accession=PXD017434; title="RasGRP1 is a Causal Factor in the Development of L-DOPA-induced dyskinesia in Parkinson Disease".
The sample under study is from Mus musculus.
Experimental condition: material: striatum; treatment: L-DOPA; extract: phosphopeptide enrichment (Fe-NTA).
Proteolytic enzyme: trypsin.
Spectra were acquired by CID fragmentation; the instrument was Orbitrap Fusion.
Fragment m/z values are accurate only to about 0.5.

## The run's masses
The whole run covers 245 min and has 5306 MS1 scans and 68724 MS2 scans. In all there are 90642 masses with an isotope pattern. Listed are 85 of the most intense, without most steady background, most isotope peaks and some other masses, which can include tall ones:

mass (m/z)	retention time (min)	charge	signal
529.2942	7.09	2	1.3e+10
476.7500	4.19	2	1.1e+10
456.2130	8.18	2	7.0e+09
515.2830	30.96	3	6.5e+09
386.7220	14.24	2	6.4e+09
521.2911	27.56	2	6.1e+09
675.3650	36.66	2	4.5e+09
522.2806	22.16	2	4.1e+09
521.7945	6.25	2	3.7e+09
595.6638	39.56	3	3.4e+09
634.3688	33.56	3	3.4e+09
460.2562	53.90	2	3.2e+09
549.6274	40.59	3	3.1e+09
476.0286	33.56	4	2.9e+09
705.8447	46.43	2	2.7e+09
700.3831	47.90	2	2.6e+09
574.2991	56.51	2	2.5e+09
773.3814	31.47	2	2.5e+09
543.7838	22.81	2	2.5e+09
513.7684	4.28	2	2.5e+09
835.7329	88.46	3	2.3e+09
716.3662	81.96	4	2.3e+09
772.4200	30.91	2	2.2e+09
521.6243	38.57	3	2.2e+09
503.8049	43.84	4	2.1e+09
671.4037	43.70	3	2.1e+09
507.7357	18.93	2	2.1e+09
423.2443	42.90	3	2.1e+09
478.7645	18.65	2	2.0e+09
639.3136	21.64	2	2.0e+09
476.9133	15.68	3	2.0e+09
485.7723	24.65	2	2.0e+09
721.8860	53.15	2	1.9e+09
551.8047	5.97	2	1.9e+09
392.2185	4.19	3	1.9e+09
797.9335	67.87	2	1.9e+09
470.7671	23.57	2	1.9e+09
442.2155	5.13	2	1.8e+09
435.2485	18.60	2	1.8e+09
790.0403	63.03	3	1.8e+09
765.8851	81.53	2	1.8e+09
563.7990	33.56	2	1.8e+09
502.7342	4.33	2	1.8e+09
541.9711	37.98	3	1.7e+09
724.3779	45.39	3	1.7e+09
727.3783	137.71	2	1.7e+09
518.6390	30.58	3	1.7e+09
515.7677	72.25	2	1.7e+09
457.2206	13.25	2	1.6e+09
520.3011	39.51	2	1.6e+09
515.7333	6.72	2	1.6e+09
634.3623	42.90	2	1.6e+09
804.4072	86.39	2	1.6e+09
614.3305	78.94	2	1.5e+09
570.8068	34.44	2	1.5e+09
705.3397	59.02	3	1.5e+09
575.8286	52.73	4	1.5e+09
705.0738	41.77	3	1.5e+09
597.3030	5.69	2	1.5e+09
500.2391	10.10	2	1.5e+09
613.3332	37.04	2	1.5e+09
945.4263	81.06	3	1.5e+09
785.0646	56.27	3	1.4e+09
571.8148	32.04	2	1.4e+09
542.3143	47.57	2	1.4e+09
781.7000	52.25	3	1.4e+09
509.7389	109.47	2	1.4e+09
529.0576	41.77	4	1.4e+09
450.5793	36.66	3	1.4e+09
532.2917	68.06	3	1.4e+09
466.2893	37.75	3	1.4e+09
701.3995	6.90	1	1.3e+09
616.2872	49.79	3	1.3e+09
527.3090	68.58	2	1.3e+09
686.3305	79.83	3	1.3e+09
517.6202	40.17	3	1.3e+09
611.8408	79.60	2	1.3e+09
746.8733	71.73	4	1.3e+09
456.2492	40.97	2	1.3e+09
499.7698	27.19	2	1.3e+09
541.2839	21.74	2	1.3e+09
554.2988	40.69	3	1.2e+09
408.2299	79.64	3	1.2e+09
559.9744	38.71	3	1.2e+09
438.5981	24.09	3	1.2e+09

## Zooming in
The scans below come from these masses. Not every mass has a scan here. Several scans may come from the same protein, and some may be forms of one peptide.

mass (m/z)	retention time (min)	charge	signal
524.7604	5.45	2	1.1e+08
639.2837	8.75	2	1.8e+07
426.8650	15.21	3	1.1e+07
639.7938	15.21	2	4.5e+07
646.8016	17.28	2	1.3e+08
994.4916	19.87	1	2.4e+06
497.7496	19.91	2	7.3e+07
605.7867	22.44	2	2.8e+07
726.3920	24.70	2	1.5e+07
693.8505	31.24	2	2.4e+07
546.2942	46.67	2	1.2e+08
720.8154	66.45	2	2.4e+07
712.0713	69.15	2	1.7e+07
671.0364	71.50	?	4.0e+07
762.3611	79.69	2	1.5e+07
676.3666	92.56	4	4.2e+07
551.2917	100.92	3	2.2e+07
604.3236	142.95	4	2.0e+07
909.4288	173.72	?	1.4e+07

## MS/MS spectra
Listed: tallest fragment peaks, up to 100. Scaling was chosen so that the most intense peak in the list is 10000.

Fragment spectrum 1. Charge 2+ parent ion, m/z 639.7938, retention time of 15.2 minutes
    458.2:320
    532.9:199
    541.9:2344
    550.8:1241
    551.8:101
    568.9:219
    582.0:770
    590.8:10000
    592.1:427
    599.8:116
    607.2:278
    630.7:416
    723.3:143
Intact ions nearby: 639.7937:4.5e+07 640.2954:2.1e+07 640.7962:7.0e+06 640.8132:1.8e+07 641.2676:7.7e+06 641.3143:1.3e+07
Interpreted peaks:
* 590.8 = prec-H3PO4++
* 630.7 = prec-H2O++
* 458.2 = y4
* 607.2 = y5-H2O
* 723.3 = b4-H3PO4
Match: (+229.16)-S(+79.97)RTS(+79.97)PVSR (doubtful) / (+229.16)-SRT(+79.97)S(+79.97)PVSR (doubtful) / (+229.16)-SRTS(+79.97)PVS(+79.97)R (doubtful)
From: Serine/arginine repetitive matrix protein 2 (Srrm2, Q8BTI8), if the peptide is right

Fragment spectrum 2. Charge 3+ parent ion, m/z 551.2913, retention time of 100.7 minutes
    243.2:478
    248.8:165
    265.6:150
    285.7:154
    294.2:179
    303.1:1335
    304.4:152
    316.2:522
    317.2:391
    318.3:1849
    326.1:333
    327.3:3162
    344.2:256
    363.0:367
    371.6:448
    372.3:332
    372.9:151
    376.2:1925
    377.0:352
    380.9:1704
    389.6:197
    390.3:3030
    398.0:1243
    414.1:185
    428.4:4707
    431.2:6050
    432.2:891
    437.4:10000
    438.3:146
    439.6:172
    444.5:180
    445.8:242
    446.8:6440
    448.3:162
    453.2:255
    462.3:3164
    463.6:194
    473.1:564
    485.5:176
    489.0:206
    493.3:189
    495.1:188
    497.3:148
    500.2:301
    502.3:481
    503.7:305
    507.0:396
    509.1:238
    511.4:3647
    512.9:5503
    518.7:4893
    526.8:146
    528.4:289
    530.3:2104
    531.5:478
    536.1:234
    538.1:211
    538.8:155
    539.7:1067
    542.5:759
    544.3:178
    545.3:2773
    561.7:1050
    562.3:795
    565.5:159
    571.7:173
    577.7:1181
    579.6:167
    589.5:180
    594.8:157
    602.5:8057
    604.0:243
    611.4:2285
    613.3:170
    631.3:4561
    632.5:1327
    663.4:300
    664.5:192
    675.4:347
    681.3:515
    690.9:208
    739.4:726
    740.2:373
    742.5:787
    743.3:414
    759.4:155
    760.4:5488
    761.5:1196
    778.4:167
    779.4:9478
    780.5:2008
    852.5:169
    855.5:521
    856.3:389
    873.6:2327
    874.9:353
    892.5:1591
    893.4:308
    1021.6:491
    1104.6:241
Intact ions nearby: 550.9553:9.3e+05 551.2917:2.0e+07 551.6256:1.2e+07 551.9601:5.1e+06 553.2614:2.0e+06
Interpreted peaks:
* 437.4 = y7++
* 779.4 = b5
* 602.5 = b9-H2O++
* 446.8 = b6++
* 431.2 = y3
* 512.9 = b8-H3PO4++
* 760.4 = y6
* 518.7 = prec-H3PO4+++
* 631.3 = y5
* 511.4 = b7++
* 462.3 = b7-H3PO4++
* 545.3 = prec-H2O+++
* 873.6 = y7
* 611.4 = b9++
* 530.3 = y4
* 780.5 = b5 isotope
* 380.9 = y6++
* 892.5 = b6
* 303.1 = y2
* 632.5 = y5 isotope
* 398.0 = b6-H3PO4++
* 761.5 = y6 isotope
* 561.7 = b8++
* 432.2 = y3 isotope
* 739.4 = b11++
* 316.2 = y5++
* 855.5 = y7-H2O
* 681.3 = b5-H3PO4
* 1021.6 = b7
* 502.3 = b7-H2O++
* 531.5 = y4 isotope
* 675.4 = b10++
* 893.4 = b6 isotope
Match: (+229.16)-VSS(+79.97)PVLETVQQR (tentative) / (+229.16)-VS(+79.97)SPVLETVQQR (doubtful)
From: Serine/arginine repetitive matrix protein 2 (Srrm2, Q8BTI8)

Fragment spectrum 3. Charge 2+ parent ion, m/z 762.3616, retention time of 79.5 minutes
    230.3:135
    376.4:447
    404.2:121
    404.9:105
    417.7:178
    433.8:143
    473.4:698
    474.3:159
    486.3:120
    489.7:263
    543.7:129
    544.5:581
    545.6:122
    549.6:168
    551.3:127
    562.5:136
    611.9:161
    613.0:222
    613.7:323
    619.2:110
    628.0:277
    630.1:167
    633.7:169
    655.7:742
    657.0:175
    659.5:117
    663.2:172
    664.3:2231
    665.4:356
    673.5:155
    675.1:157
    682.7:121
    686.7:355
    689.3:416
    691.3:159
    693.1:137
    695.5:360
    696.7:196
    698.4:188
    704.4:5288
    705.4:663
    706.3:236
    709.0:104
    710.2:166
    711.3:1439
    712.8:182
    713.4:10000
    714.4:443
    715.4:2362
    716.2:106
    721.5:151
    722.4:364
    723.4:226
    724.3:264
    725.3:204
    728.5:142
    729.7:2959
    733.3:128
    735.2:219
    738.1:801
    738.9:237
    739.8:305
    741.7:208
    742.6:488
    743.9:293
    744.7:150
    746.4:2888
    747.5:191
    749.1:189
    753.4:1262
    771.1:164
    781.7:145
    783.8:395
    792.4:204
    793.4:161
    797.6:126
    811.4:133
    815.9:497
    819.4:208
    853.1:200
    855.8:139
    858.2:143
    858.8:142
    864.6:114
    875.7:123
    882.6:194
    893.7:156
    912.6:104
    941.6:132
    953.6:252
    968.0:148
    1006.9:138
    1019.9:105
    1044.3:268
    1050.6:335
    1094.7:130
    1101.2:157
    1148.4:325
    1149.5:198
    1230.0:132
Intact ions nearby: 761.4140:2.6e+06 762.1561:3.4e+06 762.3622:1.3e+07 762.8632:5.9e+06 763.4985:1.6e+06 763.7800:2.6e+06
Interpreted peaks:
* 713.4 = prec-H3PO4++
* 715.4 = y4
* 711.3 = b5-H3PO4
* 753.4 = prec-H2O++
* 473.4 = b3-H3PO4
* 544.5 = b4-H3PO4
* 1050.6 = b8-H3PO4
* 1148.4 = b8
* 953.6 = y6
* 1149.5 = b8 isotope
* 474.3 = b3-H3PO4 isotope
* 545.6 = b4-H3PO4 isotope
* 716.2 = y4 isotope
Match: (+229.16)-SSS(+79.97)AS(+79.97)PELK(+229.16) (tentative) / (+229.16)-S(+79.97)SSAS(+79.97)PELK(+229.16) (doubtful)
From: Serine/arginine repetitive matrix protein 2 (Srrm2, Q8BTI8), if the peptide is right

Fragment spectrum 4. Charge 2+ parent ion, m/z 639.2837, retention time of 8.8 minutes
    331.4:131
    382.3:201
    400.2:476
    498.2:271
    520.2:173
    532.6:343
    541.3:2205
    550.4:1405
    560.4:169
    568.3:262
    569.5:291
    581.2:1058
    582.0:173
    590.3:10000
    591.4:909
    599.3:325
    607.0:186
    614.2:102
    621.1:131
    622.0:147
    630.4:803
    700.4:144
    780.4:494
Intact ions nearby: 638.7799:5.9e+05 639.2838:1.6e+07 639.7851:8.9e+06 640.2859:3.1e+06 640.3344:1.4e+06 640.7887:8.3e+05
Interpreted peaks:
* 590.3 = prec-H3PO4++
* 630.4 = prec-H2O++
Match: (+229.16)-TS(+79.97)PGQRS(+79.97)R (leaning) / (+229.16)-T(+79.97)S(+79.97)PGQRSR (doubtful)
From: Serine/arginine repetitive matrix protein 2 (Srrm2, Q8BTI8)

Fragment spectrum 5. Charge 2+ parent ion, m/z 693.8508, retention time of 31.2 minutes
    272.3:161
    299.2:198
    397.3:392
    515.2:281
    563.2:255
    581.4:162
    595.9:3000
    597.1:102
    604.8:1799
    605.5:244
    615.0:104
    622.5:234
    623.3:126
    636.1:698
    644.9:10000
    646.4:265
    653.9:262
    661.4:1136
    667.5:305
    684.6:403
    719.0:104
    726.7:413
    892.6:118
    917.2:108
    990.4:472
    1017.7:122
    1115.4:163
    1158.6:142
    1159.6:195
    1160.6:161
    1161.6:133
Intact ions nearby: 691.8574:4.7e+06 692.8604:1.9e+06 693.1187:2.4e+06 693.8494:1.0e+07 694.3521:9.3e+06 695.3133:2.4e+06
Interpreted peaks:
* 644.9 = prec-H3PO4++
* 661.4 = b3
* 726.7 = y4
* 397.3 = b1
* 563.2 = b3-H3PO4
* 272.3 = y2
* 1017.7 = b5-H3PO4
* 892.6 = y6-H3PO4
Match: (+229.16)-S(+79.97)PS(+79.97)PK(+229.16)PR (tentative)
From: Serine/arginine repetitive matrix protein 2 (Srrm2, Q8BTI8), if the peptide is right

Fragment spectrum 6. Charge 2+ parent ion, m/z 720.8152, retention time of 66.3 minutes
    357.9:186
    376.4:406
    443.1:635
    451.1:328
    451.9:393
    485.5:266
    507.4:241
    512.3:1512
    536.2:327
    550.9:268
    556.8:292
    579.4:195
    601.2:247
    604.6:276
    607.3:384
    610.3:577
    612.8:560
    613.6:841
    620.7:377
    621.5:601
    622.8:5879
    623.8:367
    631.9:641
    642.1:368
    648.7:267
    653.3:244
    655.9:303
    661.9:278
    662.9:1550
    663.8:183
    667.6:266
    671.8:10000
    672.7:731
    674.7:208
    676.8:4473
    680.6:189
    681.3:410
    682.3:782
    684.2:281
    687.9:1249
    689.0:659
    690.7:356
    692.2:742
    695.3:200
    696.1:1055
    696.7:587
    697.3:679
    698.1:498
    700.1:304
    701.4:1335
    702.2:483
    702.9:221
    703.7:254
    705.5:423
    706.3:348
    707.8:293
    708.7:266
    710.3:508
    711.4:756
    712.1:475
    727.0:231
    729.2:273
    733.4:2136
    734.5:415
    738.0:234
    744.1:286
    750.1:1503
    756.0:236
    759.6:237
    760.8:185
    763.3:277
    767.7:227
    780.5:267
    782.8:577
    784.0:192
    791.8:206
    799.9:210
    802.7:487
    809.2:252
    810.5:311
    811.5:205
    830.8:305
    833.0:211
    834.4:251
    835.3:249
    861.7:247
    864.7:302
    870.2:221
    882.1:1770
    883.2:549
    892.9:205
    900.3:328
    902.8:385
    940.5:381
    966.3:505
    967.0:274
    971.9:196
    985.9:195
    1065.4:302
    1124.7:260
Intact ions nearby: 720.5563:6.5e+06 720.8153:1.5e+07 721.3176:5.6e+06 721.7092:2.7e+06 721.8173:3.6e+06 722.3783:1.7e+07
Interpreted peaks:
* 671.8 = prec-H3PO4++
* 733.4 = y4
* 443.1 = b3-H3PO4
* 610.3 = b4-H3PO4
* 734.5 = y4 isotope
* 376.4 = y1
* 1065.4 = b7
* 507.4 = y2
Match: (+229.16)-SGS(+79.97)S(+79.97)PEMK(+229.16) (tentative) / (+229.16)-S(+79.97)GSS(+79.97)PEMK(+229.16) (doubtful)
From: Serine/arginine repetitive matrix protein 2 (Srrm2, Q8BTI8)

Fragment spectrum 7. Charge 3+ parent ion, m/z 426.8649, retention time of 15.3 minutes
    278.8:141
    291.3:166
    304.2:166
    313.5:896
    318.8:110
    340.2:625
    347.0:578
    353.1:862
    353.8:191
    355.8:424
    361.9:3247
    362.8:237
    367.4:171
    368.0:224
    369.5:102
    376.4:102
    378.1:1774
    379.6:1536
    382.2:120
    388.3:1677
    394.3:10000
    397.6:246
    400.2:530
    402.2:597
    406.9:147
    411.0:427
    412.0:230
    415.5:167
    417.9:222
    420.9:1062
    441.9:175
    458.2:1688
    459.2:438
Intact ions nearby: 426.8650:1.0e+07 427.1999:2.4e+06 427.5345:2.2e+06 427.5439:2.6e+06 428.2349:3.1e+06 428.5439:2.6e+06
Interpreted peaks:
* 394.3 = prec-H3PO4+++
* 458.2 = y4
* 420.9 = prec-H2O+++
* 313.5 = y5++
* 459.2 = y4 isotope
Match: (+229.16)-S(+79.97)RTS(+79.97)PVSR (tentative) / (+229.16)-SRT(+79.97)S(+79.97)PVSR (doubtful) / (+229.16)-S(+79.97)RT(+79.97)SPVSR (doubtful)
From: Serine/arginine repetitive matrix protein 2 (Srrm2, Q8BTI8)

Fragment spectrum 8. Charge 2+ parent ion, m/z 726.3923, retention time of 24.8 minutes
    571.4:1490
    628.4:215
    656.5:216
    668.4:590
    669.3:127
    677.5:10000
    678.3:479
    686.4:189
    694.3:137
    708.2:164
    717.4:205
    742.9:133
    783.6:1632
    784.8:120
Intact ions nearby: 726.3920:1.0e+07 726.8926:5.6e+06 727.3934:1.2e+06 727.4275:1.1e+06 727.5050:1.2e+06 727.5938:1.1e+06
Interpreted peaks:
* 677.5 = prec-H3PO4++
* 783.6 = y5
* 571.4 = b5-H3PO4 or y3-H2O
* 717.4 = prec-H2O++
Match: (+229.16)-SGAGS(+79.97)PPGK(+229.16)R (tentative)
From: Serine/arginine repetitive matrix protein 2 (Srrm2, Q8BTI8), if the peptide is right

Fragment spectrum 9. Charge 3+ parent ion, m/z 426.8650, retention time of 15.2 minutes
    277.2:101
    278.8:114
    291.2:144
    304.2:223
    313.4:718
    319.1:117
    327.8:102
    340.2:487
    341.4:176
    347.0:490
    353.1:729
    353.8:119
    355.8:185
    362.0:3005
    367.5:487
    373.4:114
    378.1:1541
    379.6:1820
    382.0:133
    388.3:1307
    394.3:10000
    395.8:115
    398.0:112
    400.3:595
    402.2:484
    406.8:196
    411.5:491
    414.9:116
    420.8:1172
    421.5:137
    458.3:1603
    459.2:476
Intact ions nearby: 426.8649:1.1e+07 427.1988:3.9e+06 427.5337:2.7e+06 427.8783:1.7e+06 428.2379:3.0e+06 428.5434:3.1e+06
Interpreted peaks:
* 394.3 = prec-H3PO4+++
* 362.0 = b4-H3PO4++
* 458.3 = y4
* 420.8 = prec-H2O+++
* 459.2 = y4 isotope
Match: (+229.16)-S(+79.97)RTS(+79.97)PVSR (tentative) / (+229.16)-SRT(+79.97)S(+79.97)PVSR (doubtful) / (+229.16)-S(+79.97)RT(+79.97)SPVSR (doubtful)
From: Serine/arginine repetitive matrix protein 2 (Srrm2, Q8BTI8)

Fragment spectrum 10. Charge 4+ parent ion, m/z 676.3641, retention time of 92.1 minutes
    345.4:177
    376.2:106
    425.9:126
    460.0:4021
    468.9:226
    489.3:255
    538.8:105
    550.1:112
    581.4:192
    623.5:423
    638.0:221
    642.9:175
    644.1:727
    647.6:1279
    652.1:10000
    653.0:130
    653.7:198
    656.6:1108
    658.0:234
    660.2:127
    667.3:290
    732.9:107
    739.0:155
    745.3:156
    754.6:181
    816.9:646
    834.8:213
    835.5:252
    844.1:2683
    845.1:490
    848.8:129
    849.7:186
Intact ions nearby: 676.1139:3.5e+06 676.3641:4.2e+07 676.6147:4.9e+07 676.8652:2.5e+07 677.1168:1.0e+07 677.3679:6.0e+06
Interpreted peaks:
* 652.1 = prec-H3PO4++++
* 460.0 = b4-H3PO4++
* 844.1 = y13++
* 489.3 = y2
Match: (+229.16)-DK(+229.16)FS(+79.97)PTQDRPESSTVLK(+229.16) (tentative) / (+229.16)-DK(+229.16)FSPTQDRPESS(+79.97)TVLK(+229.16) (doubtful) / (+229.16)-DK(+229.16)FSPTQDRPES(+79.97)STVLK(+229.16) (doubtful) / (+229.16)-DK(+229.16)FSPT(+79.97)QDRPESSTVLK(+229.16) (doubtful)
From: Serine/arginine repetitive matrix protein 2 (Srrm2, Q8BTI8)

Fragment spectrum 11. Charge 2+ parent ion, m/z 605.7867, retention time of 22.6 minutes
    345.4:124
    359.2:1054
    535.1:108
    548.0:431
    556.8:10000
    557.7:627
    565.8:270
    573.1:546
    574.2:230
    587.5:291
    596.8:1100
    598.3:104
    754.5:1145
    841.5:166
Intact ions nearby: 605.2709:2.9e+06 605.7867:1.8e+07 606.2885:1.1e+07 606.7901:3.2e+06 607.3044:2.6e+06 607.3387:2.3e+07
Interpreted peaks:
* 556.8 = prec-H3PO4++
* 754.5 = b5-H3PO4
* 596.8 = prec-H2O++
* 359.2 = y3
Match: (+229.16)-DTPQT(+79.97)PSR (tentative) / (+229.16)-DT(+79.97)PQTPSR (tentative)
From: Serine/arginine repetitive matrix protein 2 (Srrm2, Q8BTI8)

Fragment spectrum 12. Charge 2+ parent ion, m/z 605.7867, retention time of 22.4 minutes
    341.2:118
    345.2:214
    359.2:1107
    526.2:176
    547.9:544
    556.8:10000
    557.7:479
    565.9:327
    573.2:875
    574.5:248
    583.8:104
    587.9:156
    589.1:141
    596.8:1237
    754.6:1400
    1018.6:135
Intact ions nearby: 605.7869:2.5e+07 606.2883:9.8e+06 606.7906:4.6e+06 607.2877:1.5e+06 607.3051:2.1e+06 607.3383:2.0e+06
Interpreted peaks:
* 556.8 = prec-H3PO4++
* 754.6 = b5-H3PO4
* 596.8 = prec-H2O++
* 359.2 = y3
* 345.2 = b1
* 526.2 = b2
Match: (+229.16)-DT(+79.97)PQTPSR (fairly confident) / (+229.16)-DTPQT(+79.97)PSR (doubtful)
From: Serine/arginine repetitive matrix protein 2 (Srrm2, Q8BTI8)

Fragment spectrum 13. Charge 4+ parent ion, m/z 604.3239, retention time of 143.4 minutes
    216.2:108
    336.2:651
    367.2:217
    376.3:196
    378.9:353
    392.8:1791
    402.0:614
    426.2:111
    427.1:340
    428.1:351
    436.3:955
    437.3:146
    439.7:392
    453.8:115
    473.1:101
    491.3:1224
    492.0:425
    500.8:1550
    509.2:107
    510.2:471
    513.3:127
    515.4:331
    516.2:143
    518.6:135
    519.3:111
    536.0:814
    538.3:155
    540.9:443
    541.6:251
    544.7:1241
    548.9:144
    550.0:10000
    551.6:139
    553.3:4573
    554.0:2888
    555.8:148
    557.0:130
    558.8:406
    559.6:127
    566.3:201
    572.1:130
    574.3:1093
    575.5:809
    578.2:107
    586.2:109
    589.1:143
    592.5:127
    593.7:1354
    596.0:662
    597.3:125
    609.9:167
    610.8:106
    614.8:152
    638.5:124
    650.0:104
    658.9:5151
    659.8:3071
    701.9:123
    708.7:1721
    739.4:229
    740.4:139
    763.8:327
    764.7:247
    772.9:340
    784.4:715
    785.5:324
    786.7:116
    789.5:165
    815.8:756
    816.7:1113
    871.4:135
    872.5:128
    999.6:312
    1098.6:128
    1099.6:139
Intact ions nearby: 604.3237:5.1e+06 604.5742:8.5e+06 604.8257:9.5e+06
Interpreted peaks:
* 550.0 = b8++
* 658.9 = y9++
* 553.3 = y8-H3PO4++
* 554.0 = y7++
* 392.8 = b5++
* 708.7 = y10++
* 593.7 = y8-H2O++ or y8-NH3++
* 544.7 = y12+++
* 574.3 = b3
* 436.3 = b6++
* 815.8 = y12++
* 784.4 = b5
* 402.0 = y8+++
* 510.2 = y6++
* 540.9 = b8-H2O++
* 439.7 = y9+++
* 515.4 = y11+++
* 785.5 = b5 isotope
* 999.6 = b7
* 739.4 = y4
* 740.4 = y4 isotope
Match: (+229.16)-SEQPLSQVLPSLS(+79.97)PEHK(+229.16) (confident)
From: Serine/arginine repetitive matrix protein 2 (Srrm2, Q8BTI8)

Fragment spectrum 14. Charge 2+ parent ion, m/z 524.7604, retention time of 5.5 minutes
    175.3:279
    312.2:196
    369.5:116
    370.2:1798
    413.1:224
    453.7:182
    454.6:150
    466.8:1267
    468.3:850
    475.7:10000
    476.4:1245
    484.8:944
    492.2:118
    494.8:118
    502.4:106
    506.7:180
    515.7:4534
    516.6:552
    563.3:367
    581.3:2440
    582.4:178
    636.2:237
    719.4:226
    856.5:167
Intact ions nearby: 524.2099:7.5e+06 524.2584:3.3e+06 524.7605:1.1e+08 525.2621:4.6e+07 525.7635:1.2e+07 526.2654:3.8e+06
Interpreted peaks:
* 475.7 = prec-H3PO4++
* 515.7 = prec-H2O++
* 581.3 = y5
* 370.2 = b2-H3PO4
* 468.3 = b2
* 563.3 = y5-H2O
* 175.3 = y1
* 636.2 = b4
* 719.4 = b5-H2O
* 413.1 = y3
* 312.2 = y2
* 582.4 = y5 isotope
Match: (+229.16)-AS(+79.97)PATHR (confident)
From: Serine/arginine repetitive matrix protein 2 (Srrm2, Q8BTI8)

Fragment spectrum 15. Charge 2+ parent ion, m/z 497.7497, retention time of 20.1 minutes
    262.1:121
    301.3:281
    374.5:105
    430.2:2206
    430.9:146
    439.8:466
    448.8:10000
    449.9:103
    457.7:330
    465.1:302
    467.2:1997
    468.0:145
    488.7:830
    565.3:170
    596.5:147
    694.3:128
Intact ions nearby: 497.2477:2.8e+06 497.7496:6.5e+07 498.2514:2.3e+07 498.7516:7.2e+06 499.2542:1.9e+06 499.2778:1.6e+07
Interpreted peaks:
* 448.8 = prec-H3PO4++
* 430.2 = y4
* 467.2 = b3-H3PO4
* 488.7 = prec-H2O++
* 301.3 = b1
* 565.3 = b3
* 468.0 = b3-H3PO4 isotope
* 262.1 = y2
Match: (+229.16)-APS(+79.97)PASR (fairly confident)
From: Serine/arginine repetitive matrix protein 2 (Srrm2, Q8BTI8)

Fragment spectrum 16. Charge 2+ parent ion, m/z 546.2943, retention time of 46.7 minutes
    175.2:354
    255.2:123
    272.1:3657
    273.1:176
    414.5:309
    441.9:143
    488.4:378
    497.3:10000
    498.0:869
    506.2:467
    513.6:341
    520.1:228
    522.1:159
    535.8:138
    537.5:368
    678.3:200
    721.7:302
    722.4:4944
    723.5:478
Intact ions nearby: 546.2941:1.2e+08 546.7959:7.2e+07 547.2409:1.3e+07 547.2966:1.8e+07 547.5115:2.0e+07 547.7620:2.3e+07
Interpreted peaks:
* 497.3 = prec-H3PO4++
* 722.4 = b5-H3PO4
* 272.1 = y2
* 723.5 = b5-H3PO4 isotope
* 537.5 = prec-H2O++
* 175.2 = y1
* 414.5 = b2
Match: (+229.16)-ALPQT(+79.97)PR (tentative)
From: Serine/arginine repetitive matrix protein 2 (Srrm2, Q8BTI8), if the peptide is right

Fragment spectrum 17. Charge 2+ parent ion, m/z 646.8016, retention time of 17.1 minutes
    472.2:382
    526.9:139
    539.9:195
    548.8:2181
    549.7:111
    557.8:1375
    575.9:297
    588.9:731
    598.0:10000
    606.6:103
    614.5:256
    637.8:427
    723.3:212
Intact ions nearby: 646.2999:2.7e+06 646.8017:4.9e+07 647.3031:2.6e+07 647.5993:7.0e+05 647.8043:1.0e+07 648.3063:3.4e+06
Interpreted peaks:
* 598.0 = prec-H3PO4++
* 637.8 = prec-H2O++
* 472.2 = y4
Match: (+229.16)-S(+79.97)RTS(+79.97)PVTR (doubtful) / (+229.16)-SRT(+79.97)S(+79.97)PVTR (doubtful)
From: Serine/arginine repetitive matrix protein 2 (Srrm2, Q8BTI8), if the peptide is right

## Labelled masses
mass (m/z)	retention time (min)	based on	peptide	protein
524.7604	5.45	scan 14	(+229.16)-AS(+79.97)PATHR	Srrm2
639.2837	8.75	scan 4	(+229.16)-TS(+79.97)PGQRS(+79.97)R (site uncertain)	Srrm2
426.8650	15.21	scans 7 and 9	(+229.16)-S(+79.97)RTS(+79.97)PVSR (site uncertain)	Srrm2
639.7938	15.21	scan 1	(+229.16)-S(+79.97)RTS(+79.97)PVSR (only a guess)	Srrm2, if the peptide is right
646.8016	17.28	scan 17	(+229.16)-S(+79.97)RTS(+79.97)PVTR (only a guess)	Srrm2, if the peptide is right
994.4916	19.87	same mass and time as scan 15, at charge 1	(+229.16)-APS(+79.97)PASR	Srrm2
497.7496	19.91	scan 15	(+229.16)-APS(+79.97)PASR	Srrm2
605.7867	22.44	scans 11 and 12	(+229.16)-DT(+79.97)PQTPSR (site uncertain)	Srrm2
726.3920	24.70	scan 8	(+229.16)-SGAGS(+79.97)PPGK(+229.16)R (uncertain)	Srrm2, if the peptide is right
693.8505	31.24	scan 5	(+229.16)-S(+79.97)PS(+79.97)PK(+229.16)PR (only a guess)	Srrm2, if the peptide is right
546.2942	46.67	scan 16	(+229.16)-ALPQT(+79.97)PR (only a guess)	Srrm2, if the peptide is right
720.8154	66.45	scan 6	(+229.16)-SGS(+79.97)S(+79.97)PEMK(+229.16) (site uncertain)	Srrm2
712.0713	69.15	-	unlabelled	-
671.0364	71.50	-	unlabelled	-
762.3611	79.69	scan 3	(+229.16)-SSS(+79.97)AS(+79.97)PELK(+229.16) (only a guess)	Srrm2, if the peptide is right
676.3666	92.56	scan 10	(+229.16)-DK(+229.16)FS(+79.97)PTQDRPESSTVLK(+229.16) (site uncertain)	Srrm2
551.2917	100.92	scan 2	(+229.16)-VSS(+79.97)PVLETVQQR (site uncertain)	Srrm2
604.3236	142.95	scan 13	(+229.16)-SEQPLSQVLPSLS(+79.97)PEHK(+229.16)	Srrm2
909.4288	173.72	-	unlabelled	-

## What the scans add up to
- Scans 2, 4, 6, 7, 9, 10, 11, 12, 13, 14 and 15: 9 peptides of Serine/arginine repetitive matrix protein 2 (Srrm2, Q8BTI8). These scans cover residues 1148-1164, 1204-1220, 1358-1369, 1424-1431, 1487-1494, 1554-1561, 1824-1830, 1846-1853 and 2379-2385 of its 2703 residues. Scans 1, 3, 5, 8, 16 and 17 may belong here too.